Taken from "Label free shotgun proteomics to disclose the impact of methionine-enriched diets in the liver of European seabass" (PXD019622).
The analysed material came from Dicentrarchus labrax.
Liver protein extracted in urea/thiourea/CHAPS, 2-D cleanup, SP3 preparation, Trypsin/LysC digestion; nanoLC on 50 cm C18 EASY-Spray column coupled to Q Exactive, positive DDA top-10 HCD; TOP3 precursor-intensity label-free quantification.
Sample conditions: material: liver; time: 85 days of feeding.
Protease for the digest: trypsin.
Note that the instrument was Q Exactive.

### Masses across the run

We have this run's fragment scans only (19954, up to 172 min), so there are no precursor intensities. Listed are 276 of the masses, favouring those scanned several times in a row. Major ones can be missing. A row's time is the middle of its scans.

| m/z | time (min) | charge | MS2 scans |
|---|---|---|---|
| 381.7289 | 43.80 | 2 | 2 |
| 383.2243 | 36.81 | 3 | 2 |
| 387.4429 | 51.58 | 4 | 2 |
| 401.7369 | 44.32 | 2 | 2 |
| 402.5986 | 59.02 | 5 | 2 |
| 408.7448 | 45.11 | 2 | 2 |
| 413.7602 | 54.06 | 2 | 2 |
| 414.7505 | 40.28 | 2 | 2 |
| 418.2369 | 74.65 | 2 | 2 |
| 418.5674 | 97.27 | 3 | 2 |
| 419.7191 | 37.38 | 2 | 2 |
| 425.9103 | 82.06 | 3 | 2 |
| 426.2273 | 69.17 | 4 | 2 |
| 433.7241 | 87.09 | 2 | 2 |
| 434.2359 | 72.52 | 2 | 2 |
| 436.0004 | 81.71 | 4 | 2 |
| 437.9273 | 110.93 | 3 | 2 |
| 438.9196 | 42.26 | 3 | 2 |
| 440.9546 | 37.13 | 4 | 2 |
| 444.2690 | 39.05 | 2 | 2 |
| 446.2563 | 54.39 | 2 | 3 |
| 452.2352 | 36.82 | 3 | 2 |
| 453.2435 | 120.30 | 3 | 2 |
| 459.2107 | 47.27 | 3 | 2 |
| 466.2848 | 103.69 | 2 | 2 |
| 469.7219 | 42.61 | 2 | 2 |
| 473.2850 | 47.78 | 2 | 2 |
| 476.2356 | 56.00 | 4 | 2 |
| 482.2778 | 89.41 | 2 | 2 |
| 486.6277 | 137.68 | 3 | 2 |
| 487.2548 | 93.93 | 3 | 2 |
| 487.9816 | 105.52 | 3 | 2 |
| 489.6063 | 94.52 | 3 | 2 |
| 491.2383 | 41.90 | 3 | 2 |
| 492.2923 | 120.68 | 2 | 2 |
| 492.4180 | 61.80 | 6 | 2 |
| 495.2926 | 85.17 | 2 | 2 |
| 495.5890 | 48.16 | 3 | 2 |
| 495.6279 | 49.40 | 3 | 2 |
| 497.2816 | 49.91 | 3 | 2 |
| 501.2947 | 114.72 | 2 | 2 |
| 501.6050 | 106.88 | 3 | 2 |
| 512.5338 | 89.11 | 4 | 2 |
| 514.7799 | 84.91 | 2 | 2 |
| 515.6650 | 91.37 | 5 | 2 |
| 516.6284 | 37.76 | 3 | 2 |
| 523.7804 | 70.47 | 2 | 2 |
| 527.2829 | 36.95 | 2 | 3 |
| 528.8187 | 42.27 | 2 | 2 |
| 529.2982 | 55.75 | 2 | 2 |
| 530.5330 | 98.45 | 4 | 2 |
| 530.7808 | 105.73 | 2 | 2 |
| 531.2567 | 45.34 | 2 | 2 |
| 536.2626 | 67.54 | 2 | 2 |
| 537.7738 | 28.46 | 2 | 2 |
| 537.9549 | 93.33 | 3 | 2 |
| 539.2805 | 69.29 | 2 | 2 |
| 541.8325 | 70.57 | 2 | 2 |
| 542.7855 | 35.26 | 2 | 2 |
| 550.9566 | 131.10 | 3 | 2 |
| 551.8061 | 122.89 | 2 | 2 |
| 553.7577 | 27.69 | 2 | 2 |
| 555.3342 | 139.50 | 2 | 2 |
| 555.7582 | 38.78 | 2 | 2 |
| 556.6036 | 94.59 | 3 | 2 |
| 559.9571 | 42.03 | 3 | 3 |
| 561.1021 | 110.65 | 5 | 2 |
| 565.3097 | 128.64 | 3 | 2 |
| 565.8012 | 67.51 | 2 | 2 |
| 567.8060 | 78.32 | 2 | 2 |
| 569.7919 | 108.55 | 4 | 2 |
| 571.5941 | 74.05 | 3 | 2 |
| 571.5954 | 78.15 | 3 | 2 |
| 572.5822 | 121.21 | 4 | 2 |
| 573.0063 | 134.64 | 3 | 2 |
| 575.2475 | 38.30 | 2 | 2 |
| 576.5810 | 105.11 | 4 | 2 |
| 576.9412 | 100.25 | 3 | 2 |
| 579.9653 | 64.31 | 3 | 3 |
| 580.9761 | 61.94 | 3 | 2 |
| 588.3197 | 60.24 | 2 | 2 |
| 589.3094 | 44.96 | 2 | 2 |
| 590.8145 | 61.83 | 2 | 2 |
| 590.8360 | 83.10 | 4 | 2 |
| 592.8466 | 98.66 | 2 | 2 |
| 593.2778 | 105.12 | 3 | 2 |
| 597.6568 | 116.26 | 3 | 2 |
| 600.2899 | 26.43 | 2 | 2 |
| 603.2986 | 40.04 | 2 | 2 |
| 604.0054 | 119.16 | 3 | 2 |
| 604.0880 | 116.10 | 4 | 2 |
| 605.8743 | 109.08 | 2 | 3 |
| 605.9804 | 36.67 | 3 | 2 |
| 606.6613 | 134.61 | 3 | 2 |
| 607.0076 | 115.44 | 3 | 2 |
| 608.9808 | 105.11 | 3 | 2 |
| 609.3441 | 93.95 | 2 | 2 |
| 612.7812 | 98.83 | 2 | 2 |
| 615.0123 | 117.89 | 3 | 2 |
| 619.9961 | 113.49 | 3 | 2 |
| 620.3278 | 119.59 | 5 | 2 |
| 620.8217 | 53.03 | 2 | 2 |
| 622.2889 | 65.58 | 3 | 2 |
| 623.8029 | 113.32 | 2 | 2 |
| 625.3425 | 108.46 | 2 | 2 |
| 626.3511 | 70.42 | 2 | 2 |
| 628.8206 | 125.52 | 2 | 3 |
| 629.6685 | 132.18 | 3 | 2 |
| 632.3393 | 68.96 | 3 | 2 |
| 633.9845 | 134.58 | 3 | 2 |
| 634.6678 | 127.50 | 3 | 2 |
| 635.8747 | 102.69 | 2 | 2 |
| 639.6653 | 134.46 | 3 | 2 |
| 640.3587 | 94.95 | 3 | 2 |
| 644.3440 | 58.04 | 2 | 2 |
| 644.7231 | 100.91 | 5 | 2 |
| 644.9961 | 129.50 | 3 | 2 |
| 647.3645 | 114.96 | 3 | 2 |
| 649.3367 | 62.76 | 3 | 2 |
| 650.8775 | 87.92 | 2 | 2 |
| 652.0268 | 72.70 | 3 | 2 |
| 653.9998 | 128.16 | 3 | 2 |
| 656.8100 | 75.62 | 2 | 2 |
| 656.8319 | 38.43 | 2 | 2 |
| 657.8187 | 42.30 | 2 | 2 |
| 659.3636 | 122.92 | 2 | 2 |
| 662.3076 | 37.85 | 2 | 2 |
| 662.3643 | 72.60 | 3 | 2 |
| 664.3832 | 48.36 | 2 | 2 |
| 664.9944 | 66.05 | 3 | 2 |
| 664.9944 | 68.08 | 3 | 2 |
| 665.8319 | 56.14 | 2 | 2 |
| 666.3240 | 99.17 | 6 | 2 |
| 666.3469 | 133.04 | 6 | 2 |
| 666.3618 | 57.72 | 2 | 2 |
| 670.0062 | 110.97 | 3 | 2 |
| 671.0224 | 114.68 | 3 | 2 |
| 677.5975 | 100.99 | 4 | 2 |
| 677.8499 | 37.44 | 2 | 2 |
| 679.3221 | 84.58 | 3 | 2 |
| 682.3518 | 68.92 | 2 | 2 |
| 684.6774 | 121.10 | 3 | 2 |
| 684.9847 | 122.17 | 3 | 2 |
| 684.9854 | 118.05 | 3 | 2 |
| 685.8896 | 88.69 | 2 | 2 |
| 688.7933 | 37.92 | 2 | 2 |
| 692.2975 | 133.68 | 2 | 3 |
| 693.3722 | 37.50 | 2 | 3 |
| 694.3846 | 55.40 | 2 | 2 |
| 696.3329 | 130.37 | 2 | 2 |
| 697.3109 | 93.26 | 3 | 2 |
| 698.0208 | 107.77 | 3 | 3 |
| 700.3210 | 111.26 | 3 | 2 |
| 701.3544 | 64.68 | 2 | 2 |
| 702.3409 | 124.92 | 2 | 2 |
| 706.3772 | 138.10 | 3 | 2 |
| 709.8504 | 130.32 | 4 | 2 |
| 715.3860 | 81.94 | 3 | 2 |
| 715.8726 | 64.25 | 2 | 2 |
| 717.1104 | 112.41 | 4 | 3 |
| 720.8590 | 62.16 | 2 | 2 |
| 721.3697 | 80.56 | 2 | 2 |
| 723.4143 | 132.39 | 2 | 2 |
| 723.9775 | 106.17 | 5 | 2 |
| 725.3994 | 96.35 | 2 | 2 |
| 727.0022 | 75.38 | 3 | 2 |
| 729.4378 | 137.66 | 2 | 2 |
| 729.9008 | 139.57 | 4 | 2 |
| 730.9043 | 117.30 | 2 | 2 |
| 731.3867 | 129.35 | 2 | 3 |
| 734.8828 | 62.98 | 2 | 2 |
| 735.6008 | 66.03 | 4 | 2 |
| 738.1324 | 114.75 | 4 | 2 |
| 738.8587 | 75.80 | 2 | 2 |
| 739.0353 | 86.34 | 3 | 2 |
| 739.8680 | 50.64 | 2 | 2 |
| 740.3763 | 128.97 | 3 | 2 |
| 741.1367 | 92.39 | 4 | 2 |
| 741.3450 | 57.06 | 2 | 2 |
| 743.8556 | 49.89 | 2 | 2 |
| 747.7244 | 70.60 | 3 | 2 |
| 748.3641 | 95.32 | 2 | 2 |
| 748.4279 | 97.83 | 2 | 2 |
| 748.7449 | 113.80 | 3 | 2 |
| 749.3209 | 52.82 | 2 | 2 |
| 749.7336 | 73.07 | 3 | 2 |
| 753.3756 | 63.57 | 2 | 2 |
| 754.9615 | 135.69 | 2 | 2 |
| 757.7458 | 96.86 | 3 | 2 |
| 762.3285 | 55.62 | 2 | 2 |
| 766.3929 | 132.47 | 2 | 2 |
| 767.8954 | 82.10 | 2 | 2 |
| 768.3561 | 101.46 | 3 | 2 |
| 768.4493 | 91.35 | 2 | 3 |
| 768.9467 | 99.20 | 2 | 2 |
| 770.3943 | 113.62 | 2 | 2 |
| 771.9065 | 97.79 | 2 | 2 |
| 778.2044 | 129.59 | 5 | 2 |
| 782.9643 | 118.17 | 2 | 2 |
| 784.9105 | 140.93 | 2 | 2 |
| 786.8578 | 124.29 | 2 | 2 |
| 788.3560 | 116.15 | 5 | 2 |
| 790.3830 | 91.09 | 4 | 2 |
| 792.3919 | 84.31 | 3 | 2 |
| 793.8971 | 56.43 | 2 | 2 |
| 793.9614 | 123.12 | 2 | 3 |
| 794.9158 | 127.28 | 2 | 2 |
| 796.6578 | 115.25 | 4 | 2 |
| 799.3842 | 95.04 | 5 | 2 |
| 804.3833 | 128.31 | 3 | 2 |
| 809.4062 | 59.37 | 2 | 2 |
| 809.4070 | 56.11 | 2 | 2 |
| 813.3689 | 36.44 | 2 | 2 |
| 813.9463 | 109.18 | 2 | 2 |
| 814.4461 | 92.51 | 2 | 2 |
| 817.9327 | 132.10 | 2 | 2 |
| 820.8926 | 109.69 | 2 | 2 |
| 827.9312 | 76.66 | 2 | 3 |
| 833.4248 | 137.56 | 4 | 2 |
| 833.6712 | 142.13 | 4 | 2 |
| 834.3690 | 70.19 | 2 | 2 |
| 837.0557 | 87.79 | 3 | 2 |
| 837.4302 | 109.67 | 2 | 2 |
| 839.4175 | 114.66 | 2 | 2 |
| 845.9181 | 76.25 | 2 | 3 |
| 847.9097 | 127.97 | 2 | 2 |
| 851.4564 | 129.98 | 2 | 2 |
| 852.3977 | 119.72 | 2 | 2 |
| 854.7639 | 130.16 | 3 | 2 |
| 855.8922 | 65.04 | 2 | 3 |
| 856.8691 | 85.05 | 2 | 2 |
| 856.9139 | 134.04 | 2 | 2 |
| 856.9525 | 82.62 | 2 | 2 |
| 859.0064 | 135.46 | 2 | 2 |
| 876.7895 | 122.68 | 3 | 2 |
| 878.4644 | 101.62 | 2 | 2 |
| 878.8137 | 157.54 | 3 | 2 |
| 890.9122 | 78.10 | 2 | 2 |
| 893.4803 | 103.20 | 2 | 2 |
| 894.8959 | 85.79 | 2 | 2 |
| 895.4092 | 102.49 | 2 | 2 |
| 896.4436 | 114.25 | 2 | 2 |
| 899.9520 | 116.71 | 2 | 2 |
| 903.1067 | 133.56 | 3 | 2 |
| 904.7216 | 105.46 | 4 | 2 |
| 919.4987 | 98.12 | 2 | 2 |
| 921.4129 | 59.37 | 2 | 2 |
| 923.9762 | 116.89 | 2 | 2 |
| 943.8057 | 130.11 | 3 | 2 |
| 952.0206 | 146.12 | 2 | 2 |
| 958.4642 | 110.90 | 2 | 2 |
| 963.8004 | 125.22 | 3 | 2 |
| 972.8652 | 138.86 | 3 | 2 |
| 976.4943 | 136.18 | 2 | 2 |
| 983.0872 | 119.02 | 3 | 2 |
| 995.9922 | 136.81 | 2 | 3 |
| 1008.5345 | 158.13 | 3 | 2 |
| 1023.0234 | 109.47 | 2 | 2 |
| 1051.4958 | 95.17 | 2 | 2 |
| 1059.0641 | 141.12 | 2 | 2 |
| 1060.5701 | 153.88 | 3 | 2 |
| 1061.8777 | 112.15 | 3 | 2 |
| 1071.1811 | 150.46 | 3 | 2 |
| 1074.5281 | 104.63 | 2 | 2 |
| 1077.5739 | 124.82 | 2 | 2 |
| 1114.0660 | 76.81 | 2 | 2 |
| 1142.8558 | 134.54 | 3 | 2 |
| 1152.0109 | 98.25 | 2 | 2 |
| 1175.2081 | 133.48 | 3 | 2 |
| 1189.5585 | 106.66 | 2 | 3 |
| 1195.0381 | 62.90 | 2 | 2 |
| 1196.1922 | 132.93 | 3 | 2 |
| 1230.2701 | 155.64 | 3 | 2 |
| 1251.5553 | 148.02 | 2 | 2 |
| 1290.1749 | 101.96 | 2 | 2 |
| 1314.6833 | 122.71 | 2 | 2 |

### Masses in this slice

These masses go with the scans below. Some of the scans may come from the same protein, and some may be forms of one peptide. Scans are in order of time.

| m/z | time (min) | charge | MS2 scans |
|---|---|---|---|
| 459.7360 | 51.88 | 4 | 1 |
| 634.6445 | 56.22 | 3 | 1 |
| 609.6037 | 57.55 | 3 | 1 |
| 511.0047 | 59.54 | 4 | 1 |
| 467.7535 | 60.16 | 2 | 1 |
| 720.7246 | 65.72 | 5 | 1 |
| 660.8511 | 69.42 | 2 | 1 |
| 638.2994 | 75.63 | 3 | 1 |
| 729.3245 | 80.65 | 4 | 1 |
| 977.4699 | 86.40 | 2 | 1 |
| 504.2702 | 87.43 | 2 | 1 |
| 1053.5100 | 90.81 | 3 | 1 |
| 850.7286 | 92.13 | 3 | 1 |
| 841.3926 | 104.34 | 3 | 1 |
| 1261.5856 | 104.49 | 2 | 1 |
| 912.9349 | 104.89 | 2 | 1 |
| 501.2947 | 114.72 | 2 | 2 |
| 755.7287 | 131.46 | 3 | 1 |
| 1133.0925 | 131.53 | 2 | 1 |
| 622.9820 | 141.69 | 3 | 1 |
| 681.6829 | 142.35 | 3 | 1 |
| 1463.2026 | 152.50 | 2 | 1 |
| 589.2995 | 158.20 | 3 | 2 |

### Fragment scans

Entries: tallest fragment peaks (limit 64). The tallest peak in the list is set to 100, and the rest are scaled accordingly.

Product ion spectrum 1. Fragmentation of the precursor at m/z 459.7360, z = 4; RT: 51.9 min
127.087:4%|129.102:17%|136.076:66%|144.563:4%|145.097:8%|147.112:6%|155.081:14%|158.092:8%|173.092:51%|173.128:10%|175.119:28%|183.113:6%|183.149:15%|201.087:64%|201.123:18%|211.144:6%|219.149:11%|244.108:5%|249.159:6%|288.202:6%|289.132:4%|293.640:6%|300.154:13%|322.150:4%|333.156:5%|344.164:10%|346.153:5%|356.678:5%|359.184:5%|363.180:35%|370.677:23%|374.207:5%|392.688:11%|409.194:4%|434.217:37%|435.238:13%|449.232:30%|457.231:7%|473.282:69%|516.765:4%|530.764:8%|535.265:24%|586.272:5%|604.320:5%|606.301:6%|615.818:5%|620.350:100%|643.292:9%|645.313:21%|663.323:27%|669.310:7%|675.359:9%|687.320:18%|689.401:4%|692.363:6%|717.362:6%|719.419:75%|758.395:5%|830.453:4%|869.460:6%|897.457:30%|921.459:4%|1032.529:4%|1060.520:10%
Sequence: RYHETPLYLGATAGMR
Est. probability: 99%
Source protein: Ectonucleoside triphosphate diphosphohydrolase 1 (entpd1, A0A8C4HEC3)
Ions assigned:
136.076 → imm Y
158.092 → y(1)-NH3
175.119 → y(1)
289.132 → y(2)-NH3
293.640 → b(4)(2+)
344.164 → b(5)(2+)
346.153 → y(3)-NH3
363.180 → y(3)
374.207 → int(PLY)
392.688 → b(6)(2+)
434.217 → y(4)
449.232 → b(7)(2+)
457.231 → b(3)
530.764 → b(8)(2+)
535.265 → y(5)
586.272 → b(4)
606.301 → y(6)
615.818 → b(10)(2+)
645.313 → y(7)-H2O
663.323 → y(7)
669.310 → b(5)-H2O
687.320 → b(5)
758.395 → y(8)-H2O
869.460 → a(7)
897.457 → b(7)
921.459 → y(9)-H2O
1032.529 → a(8)
1060.520 → b(8)
Looks chimeric with: AEVFGQLR [z=2] - b(2) 201.087, y(2) 288.202, b(3) 300.154, y(4) 473.282, y(5) 620.350, y(6) 719.419

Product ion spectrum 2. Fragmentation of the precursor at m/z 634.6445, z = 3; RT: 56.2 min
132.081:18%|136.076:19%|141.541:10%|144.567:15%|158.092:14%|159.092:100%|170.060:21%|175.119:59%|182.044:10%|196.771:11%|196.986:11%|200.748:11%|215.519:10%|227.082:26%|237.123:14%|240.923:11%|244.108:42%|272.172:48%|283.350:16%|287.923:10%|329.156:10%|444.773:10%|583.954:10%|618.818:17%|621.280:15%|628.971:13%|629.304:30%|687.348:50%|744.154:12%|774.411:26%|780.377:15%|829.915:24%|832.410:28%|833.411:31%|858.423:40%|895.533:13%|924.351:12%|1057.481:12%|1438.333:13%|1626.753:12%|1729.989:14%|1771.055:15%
Sequence: WGVADHTFRPPYYHR
Est. probability: 99%
Source protein: Homogentisate 1,2-dioxygenase (HGD, E6ZIJ5)
Ions assigned:
136.076 → imm Y
158.092 → y(1)-NH3
159.092 → imm W
175.119 → y(1)
244.108 → b(2)
618.818 → y(9)(2+)
621.280 → y(4)-NH3
628.971 → prec-NH3(3+)
629.304 → prec-NH3(3+) isotope
687.348 → y(10)(2+)
780.377 → y(12)(2+)
829.915 → y(13)(2+)
832.410 → y(6)
858.423 → y(14)(2+)

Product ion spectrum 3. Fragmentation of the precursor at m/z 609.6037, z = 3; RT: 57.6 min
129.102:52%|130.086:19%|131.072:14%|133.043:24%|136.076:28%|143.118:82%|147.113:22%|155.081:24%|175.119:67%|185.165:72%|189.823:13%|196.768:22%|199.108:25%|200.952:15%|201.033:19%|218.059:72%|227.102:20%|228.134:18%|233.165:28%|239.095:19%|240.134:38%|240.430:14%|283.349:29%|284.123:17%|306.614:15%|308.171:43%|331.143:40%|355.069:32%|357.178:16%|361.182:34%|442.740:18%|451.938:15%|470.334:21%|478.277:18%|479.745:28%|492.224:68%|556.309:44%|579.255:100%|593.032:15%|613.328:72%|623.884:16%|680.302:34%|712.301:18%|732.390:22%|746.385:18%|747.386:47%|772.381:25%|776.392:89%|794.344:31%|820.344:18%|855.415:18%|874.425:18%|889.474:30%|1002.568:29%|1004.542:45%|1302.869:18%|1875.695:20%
Sequence: GIGIHMYTC(cam)NTSMADR
Est. probability: 99%
Source protein: Homogentisate 1,2-dioxygenase (HGD, E6ZIJ5)
Ions assigned:
133.043 → imm C(cam)
136.076 → imm Y
143.118 → a(2)
175.119 → y(1)
228.134 → b(3)
308.171 → int(GIH)
361.182 → y(3)
478.277 → b(5)
492.224 → y(4)
579.255 → y(5)
680.302 → y(6)
772.381 → b(7)
794.344 → y(7)
855.415 → b(8)-H2O

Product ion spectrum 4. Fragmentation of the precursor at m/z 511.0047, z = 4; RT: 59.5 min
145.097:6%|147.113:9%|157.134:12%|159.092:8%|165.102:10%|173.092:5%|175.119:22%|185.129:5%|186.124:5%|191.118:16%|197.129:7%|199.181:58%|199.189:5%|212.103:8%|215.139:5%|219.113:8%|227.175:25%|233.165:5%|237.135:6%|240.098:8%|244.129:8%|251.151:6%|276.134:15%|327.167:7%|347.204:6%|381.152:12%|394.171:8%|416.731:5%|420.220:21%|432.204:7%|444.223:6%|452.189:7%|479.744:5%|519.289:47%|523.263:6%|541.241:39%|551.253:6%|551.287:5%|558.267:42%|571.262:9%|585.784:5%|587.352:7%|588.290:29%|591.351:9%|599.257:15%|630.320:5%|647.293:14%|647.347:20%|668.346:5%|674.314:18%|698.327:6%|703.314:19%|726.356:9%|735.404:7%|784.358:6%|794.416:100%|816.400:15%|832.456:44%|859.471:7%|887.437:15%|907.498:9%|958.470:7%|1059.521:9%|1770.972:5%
Sequence: KWENPAQQTAALDHFER
Est. probability: 99%
Source protein: cAMP-dependent protein kinase catalytic subunit alpha (prkacaa, A0A8C4DW79)
Ions assigned:
159.092 → imm W
175.119 → y(1)
244.129 → int(TAA)
444.223 → b(3)
479.744 → y(8)(2+)
541.241 → b(4)-NH3
558.267 → b(4)
571.262 → y(4)-NH3
585.784 → y(10)-NH3(2+)
588.290 → y(4)
703.314 → y(5)
726.356 → b(6)
816.400 → y(6)
887.437 → y(7)
958.470 → y(8)
1059.521 → y(9)

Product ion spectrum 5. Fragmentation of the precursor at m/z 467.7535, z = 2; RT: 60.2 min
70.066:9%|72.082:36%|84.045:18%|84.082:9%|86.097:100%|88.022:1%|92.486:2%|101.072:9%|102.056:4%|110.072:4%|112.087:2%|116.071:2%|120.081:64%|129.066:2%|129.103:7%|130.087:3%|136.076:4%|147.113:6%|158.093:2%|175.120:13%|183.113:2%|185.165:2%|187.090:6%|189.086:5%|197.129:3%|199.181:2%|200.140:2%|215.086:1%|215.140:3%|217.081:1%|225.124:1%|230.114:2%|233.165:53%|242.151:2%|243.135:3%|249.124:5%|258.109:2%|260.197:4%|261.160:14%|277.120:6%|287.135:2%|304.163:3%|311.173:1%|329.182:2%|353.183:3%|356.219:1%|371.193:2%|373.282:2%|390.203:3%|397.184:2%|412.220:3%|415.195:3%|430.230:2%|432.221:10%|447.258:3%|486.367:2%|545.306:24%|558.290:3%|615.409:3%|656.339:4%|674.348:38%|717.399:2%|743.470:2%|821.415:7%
Sequence: LFELQER
Est. probability: 99%
Source protein: Vitamin K-dependent gamma-carboxylase (ggcx, A0A8C4GZB5)
Ions assigned:
84.045 → imm E-H2O
86.097 → imm L/I
101.072 → imm Q
102.056 → imm E
112.087 → imm R-NH3
120.081 → imm F
158.093 → y(1)-NH3
175.120 → y(1)
215.140 → int(EL-CO)
225.124 → int(EL-H2O)
230.114 → int(QE-CO)
233.165 → a(2)
242.151 → int(LQ)
243.135 → int(EL)
249.124 → int(FE-CO)
258.109 → int(QE)
261.160 → b(2)
277.120 → int(FE)
287.135 → y(2)-NH3
304.163 → y(2)
353.183 → int(ELQ-H2O)
371.193 → int(ELQ)
390.203 → b(3)
415.195 → y(3)-NH3
432.221 → y(3)
545.306 → y(4)
656.339 → y(5)-H2O
674.348 → y(5)
821.415 → y(6)
Looks chimeric with: KAETQVQELLLK [z=3] - y(1) 147.113, b(2) 200.140, y(2) 260.197, b(3) 329.182, y(3) 373.282, b(4) 430.230, y(4) 486.367, b(5) 558.290, y(5) 615.409, y(6) 743.470

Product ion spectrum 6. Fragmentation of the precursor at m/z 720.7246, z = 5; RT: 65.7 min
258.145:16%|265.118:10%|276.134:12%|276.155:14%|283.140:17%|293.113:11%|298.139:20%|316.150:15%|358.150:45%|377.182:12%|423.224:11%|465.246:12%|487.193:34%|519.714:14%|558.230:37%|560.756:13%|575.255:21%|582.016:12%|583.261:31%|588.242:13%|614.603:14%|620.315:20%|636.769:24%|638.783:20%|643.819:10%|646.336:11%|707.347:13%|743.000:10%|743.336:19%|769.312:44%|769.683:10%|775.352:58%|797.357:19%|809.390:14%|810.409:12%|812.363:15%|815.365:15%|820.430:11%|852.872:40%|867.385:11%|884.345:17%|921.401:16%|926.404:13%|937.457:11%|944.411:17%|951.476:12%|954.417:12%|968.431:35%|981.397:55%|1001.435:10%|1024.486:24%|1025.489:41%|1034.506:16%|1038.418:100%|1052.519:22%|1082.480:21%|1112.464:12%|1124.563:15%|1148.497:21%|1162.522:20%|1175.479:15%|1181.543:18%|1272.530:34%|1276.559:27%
Sequence: GHYEAKEEGFQPGGASLHSIMTPHGPDGEC(cam)FEK
Est. probability: 99%
Source protein: Homogentisate 1,2-dioxygenase (HGD, E6ZIJ5)
Ions assigned:
258.145 → y(2)-H2O
265.118 → int(YE-CO)
276.134 → int(FQ)
276.155 → y(2)
283.140 → int(QPG)
293.113 → int(YE)
358.150 → b(3)
423.224 → y(3)
487.193 → b(4)
519.714 → y(9)(2+)
558.230 → b(5)
588.242 → y(10)(2+)
614.603 → y(16)(3+)
636.769 → y(11)(2+)
638.783 → b(11)(2+)
769.312 → y(6)
775.352 → y(22)(3+)
797.357 → b(7)-H2O
815.365 → b(7)
852.872 → y(15)(2+)
884.345 → y(7)
921.401 → y(16)(2+)
926.404 → b(8)-H2O
944.411 → b(8)
981.397 → y(8)
1001.435 → b(9)
1038.418 → y(9)
1148.497 → b(10)
1162.522 → y(22)(2+)
1175.479 → y(10)
1272.530 → y(11)
1276.559 → b(11)

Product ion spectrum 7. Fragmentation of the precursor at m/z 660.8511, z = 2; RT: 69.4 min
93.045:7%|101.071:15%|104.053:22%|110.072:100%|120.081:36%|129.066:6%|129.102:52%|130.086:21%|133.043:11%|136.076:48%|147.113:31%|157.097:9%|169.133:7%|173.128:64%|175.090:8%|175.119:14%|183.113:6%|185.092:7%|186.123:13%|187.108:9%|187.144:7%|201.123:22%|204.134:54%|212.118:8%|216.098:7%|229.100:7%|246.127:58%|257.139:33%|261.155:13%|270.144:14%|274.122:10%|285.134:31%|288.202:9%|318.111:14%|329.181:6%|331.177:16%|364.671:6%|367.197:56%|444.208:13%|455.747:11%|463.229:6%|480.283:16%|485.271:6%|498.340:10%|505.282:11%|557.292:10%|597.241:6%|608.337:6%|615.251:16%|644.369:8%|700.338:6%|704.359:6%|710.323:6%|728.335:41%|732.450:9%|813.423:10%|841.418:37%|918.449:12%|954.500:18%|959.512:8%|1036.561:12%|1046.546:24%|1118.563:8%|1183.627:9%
Sequence: HFDSQLLIYGK
Est. probability: 99%
Source protein: SAC domain-containing protein (sacm1la, A0A8P4KLG7)
Ions assigned:
101.071 → imm Q
110.072 → imm H
120.081 → imm F
129.102 → y(1)-H2O
130.086 → y(1)-NH3
136.076 → imm Y
147.113 → y(1)
186.123 → y(2)-H2O
187.108 → y(2)-NH3
204.134 → y(2)
216.098 → int(SQ)
257.139 → a(2)
285.134 → b(2)
329.181 → int(SQL)
364.671 → b(6)(2+)
367.197 → y(3)
444.208 → int(DSQL)
480.283 → y(4)
597.241 → b(5)-H2O
615.251 → b(5)
700.338 → a(6)
710.323 → b(6)-H2O
728.335 → b(6)
813.423 → a(7)
841.418 → b(7)
954.500 → b(8)
1036.561 → y(9)
1183.627 → y(10)

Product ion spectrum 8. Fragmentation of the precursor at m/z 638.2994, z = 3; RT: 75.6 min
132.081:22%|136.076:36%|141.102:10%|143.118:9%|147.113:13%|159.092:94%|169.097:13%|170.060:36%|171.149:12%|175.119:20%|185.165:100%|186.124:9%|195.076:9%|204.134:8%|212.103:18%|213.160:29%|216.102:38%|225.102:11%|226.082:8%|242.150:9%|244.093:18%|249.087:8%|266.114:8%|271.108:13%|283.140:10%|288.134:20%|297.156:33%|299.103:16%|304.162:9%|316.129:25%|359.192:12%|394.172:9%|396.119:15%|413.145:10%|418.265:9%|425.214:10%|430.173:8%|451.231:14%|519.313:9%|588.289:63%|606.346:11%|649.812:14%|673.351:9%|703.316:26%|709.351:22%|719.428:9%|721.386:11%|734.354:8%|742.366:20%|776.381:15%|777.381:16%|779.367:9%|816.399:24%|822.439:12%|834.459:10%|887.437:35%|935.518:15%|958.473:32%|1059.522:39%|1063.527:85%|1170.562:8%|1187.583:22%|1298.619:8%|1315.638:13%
Against scan 4, the neutral mass is about 128.11 Da lighter. Recurring here: that scan's y(1), y(4), y(5), y(6), y(7), y(8) and y(9).
Sequence: WENPAQQTAALDHFER
Est. probability: 90%
Source protein: cAMP-dependent protein kinase catalytic subunit alpha (prkacaa, A0A8C4DW79)
Ions assigned:
159.092 → imm W
175.119 → y(1)
283.140 → int(NPA)
288.134 → a(2)
297.156 → int(PAQ)
304.162 → y(2)
316.129 → b(2)
413.145 → b(3)-NH3
425.214 → int(PAQQ)
430.173 → b(3)
451.231 → y(3)
588.289 → y(4)
649.812 → y(11)-NH3(2+)
703.316 → y(5)
742.366 → y(13)(2+)
816.399 → y(6)
887.437 → y(7)
958.473 → y(8)
1059.522 → y(9)
1170.562 → y(10)-NH3
1187.583 → y(10)
1298.619 → y(11)-NH3
1315.638 → y(11)

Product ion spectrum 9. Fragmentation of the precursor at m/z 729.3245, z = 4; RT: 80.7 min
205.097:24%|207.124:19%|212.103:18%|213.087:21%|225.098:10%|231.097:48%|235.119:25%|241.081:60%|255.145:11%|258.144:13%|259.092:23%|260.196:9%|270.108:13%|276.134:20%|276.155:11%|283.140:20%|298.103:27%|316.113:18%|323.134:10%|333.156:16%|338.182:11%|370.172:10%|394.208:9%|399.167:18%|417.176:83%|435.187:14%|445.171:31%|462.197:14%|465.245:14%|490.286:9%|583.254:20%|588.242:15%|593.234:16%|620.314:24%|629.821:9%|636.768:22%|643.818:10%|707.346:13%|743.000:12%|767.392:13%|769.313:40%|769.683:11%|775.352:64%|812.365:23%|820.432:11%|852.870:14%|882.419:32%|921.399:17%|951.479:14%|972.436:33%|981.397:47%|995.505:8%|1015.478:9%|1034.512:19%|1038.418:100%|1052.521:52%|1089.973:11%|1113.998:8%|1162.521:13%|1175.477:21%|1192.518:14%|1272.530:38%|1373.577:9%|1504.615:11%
Relative to scan 6, this peptide measures about 685.32 Da lighter. Recurring here: that scan's y(10), y(10)(2+), y(11), y(11)(2+), y(15)(2+), y(16)(2+), y(22)(2+) and y(22)(3+). Moved by the same mass: scan 6's b(8) to 259.092 (b(2) here), b(9) to 316.113 (b(3) here).
Sequence: EEGFQPGGASLHSIMTPHGPDGEC(cam)FEK
Est. probability: 99%
Source protein: Homogentisate 1,2-dioxygenase (HGD, E6ZIJ5)
Ions assigned:
205.097 → int(GF)
207.124 → int(PH-CO)
212.103 → int(PGG)
213.087 → int(PD)
225.098 → int(HS)
231.097 → a(2)
235.119 → int(PH)
241.081 → b(2)-H2O
258.144 → y(2)-H2O
259.092 → b(2)
270.108 → int(GPD)
276.134 → int(FQ)
276.155 → y(2)
283.140 → int(QPG)
298.103 → b(3)-H2O
316.113 → b(3)
333.156 → int(GFQ)
338.182 → int(SLH)
370.172 → int(PGGAS)
445.171 → b(4)-H2O
462.197 → int(EGFQ)
583.254 → y(4)
588.242 → y(10)(2+)
636.768 → y(11)(2+)
743.000 → y(21)(3+)
769.313 → y(6)
775.352 → y(22)(3+)
852.870 → y(15)(2+)
921.399 → y(16)(2+)
981.397 → y(8)
1038.418 → y(9)
1113.998 → y(21)(2+)
1162.521 → y(22)(2+)
1175.477 → y(10)
1272.530 → y(11)
1373.577 → y(12)
1504.615 → y(13)

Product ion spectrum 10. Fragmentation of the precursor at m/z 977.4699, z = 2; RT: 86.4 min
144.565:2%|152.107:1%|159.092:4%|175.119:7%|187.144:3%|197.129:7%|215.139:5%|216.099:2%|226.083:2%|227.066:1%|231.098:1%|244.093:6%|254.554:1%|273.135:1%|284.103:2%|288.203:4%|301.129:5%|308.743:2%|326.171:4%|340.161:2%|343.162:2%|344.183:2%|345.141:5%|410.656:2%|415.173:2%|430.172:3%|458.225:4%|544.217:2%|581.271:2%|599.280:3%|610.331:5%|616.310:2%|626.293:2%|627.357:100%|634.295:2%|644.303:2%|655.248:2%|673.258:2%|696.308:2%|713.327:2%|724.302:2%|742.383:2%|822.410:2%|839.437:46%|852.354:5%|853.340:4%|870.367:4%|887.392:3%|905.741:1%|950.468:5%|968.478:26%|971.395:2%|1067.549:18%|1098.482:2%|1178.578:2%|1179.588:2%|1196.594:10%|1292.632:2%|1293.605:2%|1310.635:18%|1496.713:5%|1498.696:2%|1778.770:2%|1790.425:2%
Sequence: LTENWNEVEPDPNQLR
Est. probability: 99%
Source protein: Homogentisate 1,2-dioxygenase (HGD, E6ZIJ5)
Ions assigned:
159.092 → imm W
175.119 → y(1)
187.144 → a(2)
197.129 → b(2)-H2O
215.139 → b(2)
216.099 → int(EN-CO)
226.083 → int(EN-H2O)
231.098 → int(TE)
244.093 → int(EN)
273.135 → int(NW-CO)
288.203 → y(2)
301.129 → int(NW)
326.171 → b(3)-H2O
340.161 → int(PNQ)
343.162 → int(NEV)
344.183 → b(3)
345.141 → int(TEN)
415.173 → int(NWN)
430.172 → int(ENW)
458.225 → b(4)
544.217 → int(ENWN)
610.331 → y(5)-NH3
616.310 → a(5)
626.293 → b(5)-H2O
627.357 → y(5)
644.303 → b(5)
742.383 → y(6)
822.410 → y(7)-NH3
839.437 → y(7)
870.367 → b(7)-NH3
887.392 → b(7)
950.468 → y(8)-H2O
968.478 → y(8)
1067.549 → y(9)
1098.482 → b(9)-NH3
1178.578 → y(10)-H2O
1179.588 → y(10)-H2O isotope
1196.594 → y(10)
1292.632 → y(11)-H2O
1293.605 → y(11)-NH3
1310.635 → y(11)
1496.713 → y(12)

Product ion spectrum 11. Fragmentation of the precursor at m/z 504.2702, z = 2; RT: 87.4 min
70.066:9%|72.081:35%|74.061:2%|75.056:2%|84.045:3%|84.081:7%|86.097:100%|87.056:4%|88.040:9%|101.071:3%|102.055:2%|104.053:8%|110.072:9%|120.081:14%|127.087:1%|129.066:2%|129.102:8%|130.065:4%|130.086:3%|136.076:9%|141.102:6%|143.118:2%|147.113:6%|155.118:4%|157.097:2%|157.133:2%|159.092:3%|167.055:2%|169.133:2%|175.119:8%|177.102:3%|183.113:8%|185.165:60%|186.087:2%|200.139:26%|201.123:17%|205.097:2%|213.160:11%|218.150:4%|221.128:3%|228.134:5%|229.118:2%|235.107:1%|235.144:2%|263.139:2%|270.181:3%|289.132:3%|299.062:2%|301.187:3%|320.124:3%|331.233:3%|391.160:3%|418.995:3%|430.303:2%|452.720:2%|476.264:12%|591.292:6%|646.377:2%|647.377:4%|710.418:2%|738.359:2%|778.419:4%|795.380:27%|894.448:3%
Sequence: LVGFDAVMR
Est. probability: 99%
Source protein: Protein transport protein Sec24C (sec24c, A0A8C4IK23)
Ions assigned:
72.081 → imm V
86.097 → imm L/I
88.040 → imm D
104.053 → imm M
120.081 → imm F
129.102 → int(VG-CO)
157.097 → int(VG)
175.119 → y(1)
177.102 → int(GF-CO)
185.165 → a(2)
205.097 → int(GF)
213.160 → b(2)
270.181 → b(3)
289.132 → y(2)-NH3
320.124 → int(GFD)
391.160 → int(GFDA)
476.264 → y(4)
591.292 → y(5)
738.359 → y(6)
795.380 → y(7)
894.448 → y(8)

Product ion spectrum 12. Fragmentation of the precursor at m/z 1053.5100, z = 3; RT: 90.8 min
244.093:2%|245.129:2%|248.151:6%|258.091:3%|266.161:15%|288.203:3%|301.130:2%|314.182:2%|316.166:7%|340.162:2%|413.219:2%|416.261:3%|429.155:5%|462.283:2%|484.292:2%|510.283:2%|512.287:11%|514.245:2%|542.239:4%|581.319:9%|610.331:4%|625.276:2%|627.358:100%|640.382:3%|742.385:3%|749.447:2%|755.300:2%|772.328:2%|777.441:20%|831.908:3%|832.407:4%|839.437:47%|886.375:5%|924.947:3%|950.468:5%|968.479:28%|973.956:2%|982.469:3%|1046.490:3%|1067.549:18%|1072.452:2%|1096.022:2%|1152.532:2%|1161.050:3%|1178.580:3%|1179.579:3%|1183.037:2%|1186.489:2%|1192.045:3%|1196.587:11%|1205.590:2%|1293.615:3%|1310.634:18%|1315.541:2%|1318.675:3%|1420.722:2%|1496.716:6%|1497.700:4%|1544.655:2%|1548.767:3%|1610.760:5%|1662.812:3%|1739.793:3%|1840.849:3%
Against scan 10, this peptide measures about 1204.58 Da heavier. Recurring here: that scan's y(5), y(6), y(7), y(8), y(9), y(10), y(11) and y(12). Moved by the same mass: that scan's b(3) to 1548.767 (b(14) here), b(4) to 1662.812 (b(15) here).
Sequence: HKPFAPVPC(cam)GNLTENWNEVEPDPNQLR
Est. probability: 99%
Source protein: Homogentisate 1,2-dioxygenase (HGD, E6ZIJ5)
Ions assigned:
244.093 → int(EN)
245.129 → int(PF)
248.151 → b(2)-H2O
258.091 → int(PC(cam))
266.161 → b(2)
288.203 → y(2)
301.130 → int(NW)
314.182 → y(5)(2+)
316.166 → int(PFA)
340.162 → int(PNQ)
413.219 → int(PFAP)
416.261 → y(3)
429.155 → int(PC(cam)GN)
510.283 → b(4)
512.287 → int(PFAPV)
542.239 → int(PC(cam)GNL)
581.319 → b(5)
610.331 → y(5)-NH3
625.276 → int(PVPC(cam)GN)
627.358 → y(5)
742.385 → y(6)
749.447 → a(7)
777.441 → b(7)
831.908 → b(15)(2+)
832.407 → b(15)(2+) isotope
839.437 → y(7)
924.947 → b(16)(2+)
950.468 → y(8)-H2O
968.479 → y(8)
1046.490 → b(18)(2+)
1067.549 → y(9)
1096.022 → b(19)(2+)
1178.580 → y(10)-H2O
1179.579 → y(10)-H2O isotope
1183.037 → y(20)-NH3(2+)
1196.587 → y(10)
1205.590 → b(11)
1293.615 → y(11)-NH3
1310.634 → y(11)
1318.675 → b(12)
1496.716 → y(12)
1548.767 → b(14)
1610.760 → y(13)
1662.812 → b(15)
1739.793 → y(14)
1840.849 → y(15)

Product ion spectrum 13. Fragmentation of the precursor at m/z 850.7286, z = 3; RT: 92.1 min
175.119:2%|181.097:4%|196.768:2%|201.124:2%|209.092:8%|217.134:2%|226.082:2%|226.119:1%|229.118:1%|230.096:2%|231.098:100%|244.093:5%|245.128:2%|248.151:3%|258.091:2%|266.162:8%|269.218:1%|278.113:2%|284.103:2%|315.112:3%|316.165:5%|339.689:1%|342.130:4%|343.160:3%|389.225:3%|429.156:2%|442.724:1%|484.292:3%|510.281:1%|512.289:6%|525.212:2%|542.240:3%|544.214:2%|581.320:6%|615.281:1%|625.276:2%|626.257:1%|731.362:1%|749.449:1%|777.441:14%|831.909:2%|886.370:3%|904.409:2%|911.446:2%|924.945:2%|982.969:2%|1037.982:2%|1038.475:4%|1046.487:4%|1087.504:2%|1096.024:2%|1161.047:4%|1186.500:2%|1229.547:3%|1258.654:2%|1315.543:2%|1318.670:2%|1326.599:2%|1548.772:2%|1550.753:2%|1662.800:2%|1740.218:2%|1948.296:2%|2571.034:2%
Against scan 12, the neutral mass is about 608.34 Da lighter. The peaks in common include scan 12's b(7), b(12), b(14), b(15), b(15)(2+), b(16)(2+), b(18)(2+) and b(19)(2+). Moved by the same mass: scan 12's y(7) to 231.098 (y(2) here).
Sequence: HKPFAPVPC(cam)GNLTENWNEVEPD
Est. probability: 99%
Source protein: Homogentisate 1,2-dioxygenase (HGD, E6ZIJ5)
Ions assigned:
201.124 → int(EV-CO)
217.134 → int(PF-CO)
226.082 → int(EN-H2O)
229.118 → int(EV)
230.096 → int(PC(cam)-CO)
231.098 → y(2)
244.093 → int(EN)
245.128 → int(PF)
248.151 → b(2)-H2O
258.091 → int(PC(cam))
266.162 → b(2)
315.112 → int(PC(cam)G)
316.165 → int(PFA)
339.689 → b(6)(2+)
342.130 → y(3)-H2O
343.160 → int(NEV)
389.225 → b(7)(2+)
429.156 → int(PC(cam)GN)
510.281 → b(4)
512.289 → int(PFAPV)
542.240 → int(PC(cam)GNL)
544.214 → int(ENWN)
581.320 → b(5)
625.276 → int(PVPC(cam)GN)
749.449 → a(7)
777.441 → b(7)
831.909 → b(15)(2+)
924.945 → b(16)(2+)
1037.982 → b(18)-NH3(2+)
1038.475 → b(18)-NH3(2+) isotope
1046.487 → b(18)(2+)
1087.504 → b(19)-NH3(2+)
1096.024 → b(19)(2+)
1318.670 → b(12)
1548.772 → b(14)
1662.800 → b(15)

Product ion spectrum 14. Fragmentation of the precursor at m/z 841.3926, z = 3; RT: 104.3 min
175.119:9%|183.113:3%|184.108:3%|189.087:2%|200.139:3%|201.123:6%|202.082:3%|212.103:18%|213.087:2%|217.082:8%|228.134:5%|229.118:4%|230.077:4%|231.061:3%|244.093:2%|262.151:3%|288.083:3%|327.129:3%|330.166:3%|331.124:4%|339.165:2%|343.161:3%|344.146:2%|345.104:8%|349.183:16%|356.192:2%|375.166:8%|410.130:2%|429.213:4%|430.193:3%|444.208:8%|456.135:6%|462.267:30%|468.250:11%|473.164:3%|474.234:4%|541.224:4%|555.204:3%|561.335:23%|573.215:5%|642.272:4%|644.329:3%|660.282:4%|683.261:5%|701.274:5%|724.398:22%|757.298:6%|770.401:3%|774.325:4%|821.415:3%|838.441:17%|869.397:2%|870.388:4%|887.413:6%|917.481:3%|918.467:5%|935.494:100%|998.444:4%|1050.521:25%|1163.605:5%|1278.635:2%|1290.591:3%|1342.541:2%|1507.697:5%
Sequence: TDLNSENLQGGDDLDPNYVLSSR
Est. probability: 99%
Source protein: creatine kinase (LOC127368380, A0A8P4KK16)
Ions assigned:
175.119 → y(1)
183.113 → int(LS-H2O)
184.108 → int(PN-CO)
189.087 → a(2)
200.139 → int(LN-CO)
201.123 → int(LS)
202.082 → int(NS)
212.103 → int(PN)
213.087 → int(DP)
217.082 → b(2)
228.134 → int(LN)
229.118 → int(DL)
230.077 → int(GGD)
231.061 → int(DD)
244.093 → int(EN)
262.151 → y(2)
288.083 → int(GDD)
327.129 → int(DPN)
330.166 → b(3)
331.124 → int(NSE)
343.161 → int(DLN)
344.146 → int(DDL)
345.104 → int(GGDD)
349.183 → y(3)
356.192 → int(NLQ)
375.166 → int(PNY)
430.193 → int(DLNS)
444.208 → b(4)
462.267 → y(4)
468.250 → y(8)(2+)
474.234 → int(PNYV)
561.335 → y(5)
642.272 → b(6)-H2O
660.282 → b(6)
724.398 → y(6)
757.298 → b(7)-NH3
774.325 → b(7)
821.415 → y(7)-NH3
838.441 → y(7)
869.397 → b(8)-H2O
870.388 → b(8)-NH3
887.413 → b(8)
917.481 → y(8)-H2O
918.467 → y(8)-NH3
935.494 → y(8)
998.444 → b(9)-NH3
1050.521 → y(9)
1163.605 → y(10)
1278.635 → y(11)
1342.541 → b(13)-NH3
1507.697 → y(14)

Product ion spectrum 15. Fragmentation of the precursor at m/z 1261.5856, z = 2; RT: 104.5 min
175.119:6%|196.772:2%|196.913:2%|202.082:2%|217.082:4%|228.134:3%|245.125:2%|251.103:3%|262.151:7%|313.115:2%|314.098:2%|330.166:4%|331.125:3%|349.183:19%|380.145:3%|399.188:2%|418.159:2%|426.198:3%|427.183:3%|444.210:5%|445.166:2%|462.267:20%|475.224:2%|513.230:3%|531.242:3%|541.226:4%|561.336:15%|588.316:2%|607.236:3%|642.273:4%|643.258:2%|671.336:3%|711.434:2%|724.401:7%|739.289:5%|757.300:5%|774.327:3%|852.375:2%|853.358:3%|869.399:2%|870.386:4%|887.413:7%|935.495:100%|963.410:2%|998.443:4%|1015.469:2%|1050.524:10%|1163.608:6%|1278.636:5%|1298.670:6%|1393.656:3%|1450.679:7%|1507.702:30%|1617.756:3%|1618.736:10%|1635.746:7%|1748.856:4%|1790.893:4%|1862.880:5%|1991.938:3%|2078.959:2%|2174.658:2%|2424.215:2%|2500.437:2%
The same neutral mass as scan 14, at another charge and at about the same time. The peaks in common include that scan's y(4), y(5), y(6), y(8), y(9), y(10), y(11) and y(14).
Sequence: TDLNSENLQGGDDLDPNYVLSSR
Est. probability: 99%
Source protein: creatine kinase (LOC127368380, A0A8P4KK16)
Ions assigned:
175.119 → y(1)
202.082 → int(NS)
217.082 → b(2)
228.134 → int(LN)
245.125 → y(2)-NH3
262.151 → y(2)
313.115 → int(NSE-H2O)
330.166 → b(3)
331.125 → int(NSE)
349.183 → y(3)
426.198 → b(4)-H2O
427.183 → b(4)-NH3
444.210 → b(4)
445.166 → int(NSEN)
462.267 → y(4)
513.230 → b(5)-H2O
531.242 → b(5)
561.336 → y(5)
642.273 → b(6)-H2O
643.258 → b(6)-NH3
724.401 → y(6)
757.300 → b(7)-NH3
774.327 → b(7)
869.399 → b(8)-H2O
870.386 → b(8)-NH3
887.413 → b(8)
935.495 → y(8)
998.443 → b(9)-NH3
1015.469 → b(9)
1050.524 → y(9)
1163.608 → y(10)
1278.636 → y(11)
1393.656 → y(12)
1450.679 → y(13)
1507.702 → y(14)
1617.756 → y(15)-H2O
1618.736 → y(15)-NH3
1635.746 → y(15)
1748.856 → y(16)
1862.880 → y(17)
1991.938 → y(18)
2078.959 → y(19)

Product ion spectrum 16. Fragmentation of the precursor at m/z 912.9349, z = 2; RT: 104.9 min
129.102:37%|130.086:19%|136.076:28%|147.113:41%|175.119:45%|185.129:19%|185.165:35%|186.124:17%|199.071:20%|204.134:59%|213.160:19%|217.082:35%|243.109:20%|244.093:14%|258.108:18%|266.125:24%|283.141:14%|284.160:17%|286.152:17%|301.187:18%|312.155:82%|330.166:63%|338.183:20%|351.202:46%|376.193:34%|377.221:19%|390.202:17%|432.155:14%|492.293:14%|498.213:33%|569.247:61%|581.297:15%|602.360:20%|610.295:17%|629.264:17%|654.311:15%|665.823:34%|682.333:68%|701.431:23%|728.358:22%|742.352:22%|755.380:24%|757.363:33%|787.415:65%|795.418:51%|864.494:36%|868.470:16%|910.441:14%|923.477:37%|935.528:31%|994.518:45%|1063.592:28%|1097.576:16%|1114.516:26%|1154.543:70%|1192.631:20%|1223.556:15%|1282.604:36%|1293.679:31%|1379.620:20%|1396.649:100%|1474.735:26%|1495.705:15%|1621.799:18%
Sequence: DTLVNQC(cam)AQILAC(cam)YR
Est. probability: 90%
Source protein: Protein transport protein Sec24C (sec24c, A0A8C4IK23)
Ions assigned:
136.076 → imm Y
175.119 → y(1)
185.129 → int(LA)
185.165 → int(LV-CO)
199.071 → b(2)-H2O
213.160 → int(LV)
217.082 → b(2)
243.109 → int(NQ)
312.155 → b(3)-H2O
330.166 → b(3)
338.183 → y(2)
498.213 → y(3)
569.247 → y(4)
654.311 → b(6)-NH3
682.333 → y(5)
795.418 → y(6)
923.477 → y(7)
994.518 → y(8)
1154.543 → y(9)
1282.604 → y(10)
1379.620 → y(11)-NH3
1396.649 → y(11)
1495.705 → y(12)

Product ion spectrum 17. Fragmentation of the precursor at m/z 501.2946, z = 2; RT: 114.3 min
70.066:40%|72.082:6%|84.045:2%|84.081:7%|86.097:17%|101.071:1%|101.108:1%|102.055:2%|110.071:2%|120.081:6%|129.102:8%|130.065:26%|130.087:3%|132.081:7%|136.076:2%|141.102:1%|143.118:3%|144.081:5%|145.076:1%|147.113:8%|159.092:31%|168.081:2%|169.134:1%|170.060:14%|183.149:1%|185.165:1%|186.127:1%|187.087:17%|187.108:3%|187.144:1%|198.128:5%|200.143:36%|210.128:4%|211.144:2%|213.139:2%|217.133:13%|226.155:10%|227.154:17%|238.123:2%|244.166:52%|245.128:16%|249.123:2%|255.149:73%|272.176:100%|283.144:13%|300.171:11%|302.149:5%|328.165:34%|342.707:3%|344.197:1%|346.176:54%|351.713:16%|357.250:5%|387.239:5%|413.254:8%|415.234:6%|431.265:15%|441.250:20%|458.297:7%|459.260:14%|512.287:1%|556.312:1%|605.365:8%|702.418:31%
Sequence: WLPFTIPK
Est. probability: 99%
Source protein: Homogentisate 1,2-dioxygenase (HGD, E6ZIJ5)
Ions assigned:
70.066 → imm P
84.081 → imm K-NH3
86.097 → imm L/I
101.108 → imm K
120.081 → imm F
129.102 → y(1)-H2O
130.087 → y(1)-NH3
147.113 → y(1)
159.092 → imm W
183.149 → int(LP-CO)
211.144 → int(LP)
217.133 → int(PF-CO)
226.155 → y(2)-H2O
244.166 → y(2)
245.128 → int(PF)
249.123 → int(FT)
272.176 → a(2)
300.171 → b(2)
328.165 → int(PFT-H2O)
342.707 → y(6)-H2O(2+)
346.176 → int(PFT)
351.713 → y(6)(2+)
357.250 → y(3)
458.297 → y(4)
459.260 → int(LPFT)
556.312 → int(PFTIP)
605.365 → y(5)
702.418 → y(6)

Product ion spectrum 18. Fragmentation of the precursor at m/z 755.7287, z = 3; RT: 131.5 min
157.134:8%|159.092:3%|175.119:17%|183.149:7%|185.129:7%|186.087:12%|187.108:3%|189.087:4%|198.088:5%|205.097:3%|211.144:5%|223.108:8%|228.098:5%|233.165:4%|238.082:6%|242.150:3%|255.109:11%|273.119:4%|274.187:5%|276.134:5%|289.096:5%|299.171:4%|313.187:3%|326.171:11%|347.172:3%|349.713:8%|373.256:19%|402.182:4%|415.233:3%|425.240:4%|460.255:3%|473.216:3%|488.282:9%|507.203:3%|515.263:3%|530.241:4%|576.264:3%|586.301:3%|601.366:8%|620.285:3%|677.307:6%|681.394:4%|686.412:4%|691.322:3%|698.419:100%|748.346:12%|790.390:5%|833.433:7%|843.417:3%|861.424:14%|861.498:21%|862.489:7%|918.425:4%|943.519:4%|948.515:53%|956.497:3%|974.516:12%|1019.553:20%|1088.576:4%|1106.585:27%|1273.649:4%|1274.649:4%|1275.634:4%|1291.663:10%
Sequence: LAFGAC(cam)AGLIGQSASYPLDVVR
Est. probability: 99%
Source protein: Mitochondrial coenzyme A transporter SLC25A42 (LOC127350270, A0A8C4FDX3)
Ions assigned:
157.134 → a(2)
175.119 → y(1)
183.149 → int(PL-CO)
185.129 → b(2)
186.087 → int(GQ)
205.097 → int(FG)
211.144 → int(PL)
242.150 → int(AGL)
255.109 → int(GQS-H2O)
273.119 → int(GQS)
274.187 → y(2)
276.134 → int(AFG)
289.096 → int(GAC(cam))
299.171 → int(IGQ)
326.171 → int(PLD)
347.172 → int(AFGA)
349.713 → y(6)(2+)
373.256 → y(3)
402.182 → int(C(cam)AGL)
425.240 → int(PLDV)
460.255 → b(5)
488.282 → y(4)
601.366 → y(5)
620.285 → b(6)
681.394 → y(6)-NH3
691.322 → b(7)
698.419 → y(6)
748.346 → b(8)
833.433 → a(9)
843.417 → b(9)-H2O
861.424 → b(9)
948.515 → y(8)
956.497 → b(10)-H2O
974.516 → b(10)
1019.553 → y(9)
1088.576 → y(10)-H2O
1106.585 → y(10)
1273.649 → y(12)-H2O
1274.649 → y(12)-NH3
1291.663 → y(12)

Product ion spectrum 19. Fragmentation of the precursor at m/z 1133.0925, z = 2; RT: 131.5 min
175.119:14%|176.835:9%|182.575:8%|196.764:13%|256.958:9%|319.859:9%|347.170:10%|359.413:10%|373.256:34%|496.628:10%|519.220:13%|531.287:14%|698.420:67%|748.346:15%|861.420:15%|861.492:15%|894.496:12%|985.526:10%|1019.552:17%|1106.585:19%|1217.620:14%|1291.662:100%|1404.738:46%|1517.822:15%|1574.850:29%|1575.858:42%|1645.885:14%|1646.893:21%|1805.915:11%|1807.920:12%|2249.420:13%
Same neutral mass as scan 18, in a different charge state and at about the same time. Shared peaks include scan 18's b(8), b(9), y(1), y(3), y(6), y(9), y(10) and y(12).
Sequence: LAFGAC(cam)AGLIGQSASYPLDVVR
Est. probability: 99%
Source protein: Mitochondrial coenzyme A transporter SLC25A42 (LOC127350270, A0A8C4FDX3)
Ions assigned:
175.119 → y(1)
347.170 → int(AFGA)
373.256 → y(3)
698.420 → y(6)
748.346 → b(8)
861.420 → b(9)
861.492 → y(7)
1019.552 → y(9)
1106.585 → y(10)
1217.620 → y(11)-NH3
1291.662 → y(12)
1404.738 → y(13)
1517.822 → y(14)
1574.850 → y(15)
1575.858 → y(15) isotope
1645.885 → y(16)
1646.893 → y(16) isotope
1805.915 → y(17)

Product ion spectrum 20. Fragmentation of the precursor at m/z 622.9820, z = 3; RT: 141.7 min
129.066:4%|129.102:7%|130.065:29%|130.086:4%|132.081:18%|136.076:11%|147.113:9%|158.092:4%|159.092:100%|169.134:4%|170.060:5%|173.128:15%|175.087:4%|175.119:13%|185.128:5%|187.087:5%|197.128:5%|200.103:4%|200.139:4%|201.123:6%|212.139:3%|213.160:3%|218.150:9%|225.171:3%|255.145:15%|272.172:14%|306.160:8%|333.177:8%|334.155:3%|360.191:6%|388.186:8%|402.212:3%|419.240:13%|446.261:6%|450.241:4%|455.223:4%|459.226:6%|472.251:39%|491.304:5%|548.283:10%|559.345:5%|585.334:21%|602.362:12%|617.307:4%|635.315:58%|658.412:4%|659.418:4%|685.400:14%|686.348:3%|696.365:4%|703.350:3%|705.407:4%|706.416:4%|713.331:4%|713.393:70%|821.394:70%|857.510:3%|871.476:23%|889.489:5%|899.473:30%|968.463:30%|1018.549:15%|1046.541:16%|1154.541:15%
Sequence: RLSDLQWFWSEFPR
Est. probability: 99%
Source protein: Phosphomevalonate kinase (pmvk, A0A8P4K7H6)
Ions assigned:
158.092 → y(1)-NH3
159.092 → imm W
173.128 → int(LS-CO)
175.119 → y(1)
201.123 → int(LS)
255.145 → y(2)-NH3
272.172 → y(2)
306.160 → int(WF-CO)
334.155 → int(WF)
402.212 → y(3)-NH3
419.240 → y(3)
450.241 → b(7)(2+)
455.223 → b(4)-NH3
472.251 → b(4)
548.283 → y(4)
585.334 → b(5)
617.307 → prec-NH3(3+)
635.315 → y(5)
685.400 → a(6)
696.365 → b(6)-NH3
713.393 → b(6)
821.394 → y(6)
871.476 → a(7)
899.473 → b(7)
968.463 → y(7)
1018.549 → a(8)
1046.541 → b(8)
1154.541 → y(8)

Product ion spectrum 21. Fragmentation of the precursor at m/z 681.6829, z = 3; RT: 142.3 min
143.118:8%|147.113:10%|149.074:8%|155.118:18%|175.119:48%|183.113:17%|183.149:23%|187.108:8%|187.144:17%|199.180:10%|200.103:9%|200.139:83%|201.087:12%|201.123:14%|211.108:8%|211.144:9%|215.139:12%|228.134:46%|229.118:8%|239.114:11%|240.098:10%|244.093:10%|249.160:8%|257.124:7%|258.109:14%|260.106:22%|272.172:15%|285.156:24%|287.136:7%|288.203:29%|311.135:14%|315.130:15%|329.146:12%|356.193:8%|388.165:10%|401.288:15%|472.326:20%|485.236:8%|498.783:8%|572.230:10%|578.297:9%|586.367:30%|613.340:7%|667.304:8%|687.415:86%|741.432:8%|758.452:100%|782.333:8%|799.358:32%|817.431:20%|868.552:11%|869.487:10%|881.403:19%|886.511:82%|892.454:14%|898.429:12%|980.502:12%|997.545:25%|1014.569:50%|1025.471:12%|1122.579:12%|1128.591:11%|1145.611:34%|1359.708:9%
Sequence: NLGAEAQDVMQQATNAILR
Est. probability: 99%
Source protein: Probable ATP-dependent RNA helicase DDX46 (ddx46, A0A8P4KC62)
Ions assigned:
175.119 → y(1)
200.103 → int(AQ)
200.139 → a(2)
201.087 → int(AE)
211.108 → b(2)-NH3
228.134 → b(2)
240.098 → int(GAE-H2O)
244.093 → int(QD)
257.124 → int(QQ)
258.109 → int(GAE)
260.106 → int(MQ)
285.156 → b(3)
287.136 → int(ATN)
288.203 → y(2)
311.135 → int(EAQ-H2O)
315.130 → int(AQD)
329.146 → int(EAQ)
356.193 → b(4)
388.165 → int(MQQ)
401.288 → y(3)
472.326 → y(4)
485.236 → b(5)
498.783 → y(9)-H2O(2+)
586.367 → y(5)
667.304 → b(7)-NH3
687.415 → y(6)
741.432 → y(7)-NH3
758.452 → y(7)
782.333 → b(8)-NH3
799.358 → b(8)
869.487 → y(8)-NH3
881.403 → b(9)-NH3
886.511 → y(8)
898.429 → b(9)
997.545 → y(9)-NH3
1014.569 → y(9)
1128.591 → y(10)-NH3
1145.611 → y(10)
1359.708 → y(12)

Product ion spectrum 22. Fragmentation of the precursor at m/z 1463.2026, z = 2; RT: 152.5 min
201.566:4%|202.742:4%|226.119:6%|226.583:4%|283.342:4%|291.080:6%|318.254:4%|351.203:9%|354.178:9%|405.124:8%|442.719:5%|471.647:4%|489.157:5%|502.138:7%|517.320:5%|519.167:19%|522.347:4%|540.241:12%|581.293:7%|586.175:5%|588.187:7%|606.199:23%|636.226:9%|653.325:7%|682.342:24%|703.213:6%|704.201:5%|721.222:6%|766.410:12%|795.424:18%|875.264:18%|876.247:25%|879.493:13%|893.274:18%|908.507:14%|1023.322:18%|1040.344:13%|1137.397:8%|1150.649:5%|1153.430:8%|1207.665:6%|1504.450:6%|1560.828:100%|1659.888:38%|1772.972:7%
Sequence: C(pyrocam)FNNSDGDFLIVPQQGEILITTEFGK
Est. probability: 75%
Source protein: Homogentisate 1,2-dioxygenase (HGD, E6ZIJ5), if the peptide is right
Ions assigned:
226.119 → int(PQ)
291.080 → b(2)
351.203 → y(3)
354.178 → int(PQQ)
405.124 → b(3)
502.138 → b(4)-NH3
519.167 → b(4)
540.241 → int(PQQGE)
581.293 → y(5)
588.187 → b(5)-H2O
606.199 → b(5)
653.325 → int(PQQGEI)
682.342 → y(6)
703.213 → b(6)-H2O
704.201 → b(6)-NH3
721.222 → b(6)
795.424 → y(7)
875.264 → b(8)-H2O
876.247 → b(8)-NH3
893.274 → b(8)
908.507 → y(8)
1023.322 → b(9)-NH3
1040.344 → b(9)
1150.649 → y(10)
1153.430 → b(10)
1207.665 → y(11)
1560.828 → y(14)
1659.888 → y(15)
1772.972 → y(16)

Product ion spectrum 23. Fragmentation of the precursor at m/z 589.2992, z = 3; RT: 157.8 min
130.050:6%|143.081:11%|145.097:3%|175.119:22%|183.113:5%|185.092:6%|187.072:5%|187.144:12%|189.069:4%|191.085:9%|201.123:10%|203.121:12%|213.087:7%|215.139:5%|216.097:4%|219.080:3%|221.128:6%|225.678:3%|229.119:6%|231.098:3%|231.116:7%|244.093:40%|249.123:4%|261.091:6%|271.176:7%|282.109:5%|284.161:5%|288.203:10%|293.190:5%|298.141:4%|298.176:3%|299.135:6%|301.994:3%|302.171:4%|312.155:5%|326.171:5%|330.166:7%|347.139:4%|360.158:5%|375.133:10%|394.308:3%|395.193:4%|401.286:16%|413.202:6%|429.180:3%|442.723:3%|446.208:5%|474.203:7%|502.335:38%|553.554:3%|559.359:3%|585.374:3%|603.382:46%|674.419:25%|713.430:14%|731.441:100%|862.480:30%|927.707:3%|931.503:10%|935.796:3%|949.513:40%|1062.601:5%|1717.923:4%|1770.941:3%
Sequence: no peptide assigned

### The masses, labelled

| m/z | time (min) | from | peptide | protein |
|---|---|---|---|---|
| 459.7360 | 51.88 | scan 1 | RYHETPLYLGATAGMR | entpd1 |
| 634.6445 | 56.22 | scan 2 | WGVADHTFRPPYYHR | HGD |
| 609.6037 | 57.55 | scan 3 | GIGIHMYTC(cam)NTSMADR | HGD |
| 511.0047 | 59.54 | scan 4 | KWENPAQQTAALDHFER | prkacaa |
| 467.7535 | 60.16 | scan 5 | LFELQER | ggcx |
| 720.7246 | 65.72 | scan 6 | GHYEAKEEGFQPGGASLHSIMTPHGPDGEC(cam)FEK | HGD |
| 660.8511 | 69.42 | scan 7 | HFDSQLLIYGK | sacm1la |
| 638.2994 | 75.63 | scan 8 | WENPAQQTAALDHFER | prkacaa |
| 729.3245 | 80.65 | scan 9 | EEGFQPGGASLHSIMTPHGPDGEC(cam)FEK | HGD |
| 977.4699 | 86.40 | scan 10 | LTENWNEVEPDPNQLR | HGD |
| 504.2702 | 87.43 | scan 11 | LVGFDAVMR | sec24c |
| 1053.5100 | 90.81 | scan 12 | HKPFAPVPC(cam)GNLTENWNEVEPDPNQLR | HGD |
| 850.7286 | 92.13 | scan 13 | HKPFAPVPC(cam)GNLTENWNEVEPD | HGD |
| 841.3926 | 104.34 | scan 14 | TDLNSENLQGGDDLDPNYVLSSR | creatine kinase (A0A8P4KK16) |
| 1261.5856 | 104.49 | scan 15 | TDLNSENLQGGDDLDPNYVLSSR | creatine kinase (A0A8P4KK16) |
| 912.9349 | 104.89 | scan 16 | DTLVNQC(cam)AQILAC(cam)YR | sec24c |
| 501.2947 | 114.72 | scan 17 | WLPFTIPK | HGD |
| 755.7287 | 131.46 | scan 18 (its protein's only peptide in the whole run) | LAFGAC(cam)AGLIGQSASYPLDVVR | Mitochondrial coenzyme A transporter SLC25A42 (A0A8C4FDX3) (rests on one peptide) |
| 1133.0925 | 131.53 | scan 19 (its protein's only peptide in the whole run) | LAFGAC(cam)AGLIGQSASYPLDVVR | Mitochondrial coenzyme A transporter SLC25A42 (A0A8C4FDX3) (rests on one peptide) |
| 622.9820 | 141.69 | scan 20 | RLSDLQWFWSEFPR | pmvk |
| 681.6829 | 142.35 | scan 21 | NLGAEAQDVMQQATNAILR | ddx46 |
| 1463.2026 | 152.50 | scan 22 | C(pyrocam)FNNSDGDFLIVPQQGEILITTEFGK (uncertain) | HGD, if the peptide is right |
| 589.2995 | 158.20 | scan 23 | not assigned | - |

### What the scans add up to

- Scans 2, 3, 6, 9, 10, 12, 13 and 17: 8 peptides of Homogentisate 1,2-dioxygenase (HGD, E6ZIJ5). These scans cover residues 70-104, 130-145, 322-336 and 348-380 of its 443 residues. Scan 22 may belong here too.
- Scans 4 and 8: 2 peptides of cAMP-dependent protein kinase catalytic subunit alpha (prkacaa, A0A8C4DW79). These scans cover residues 56-72 of its 377 residues.
- Scans 11 and 16: 2 peptides of Protein transport protein Sec24C (sec24c, A0A8C4IK23). These scans cover residues 930-938 and 1053-1067 of its 1276 residues.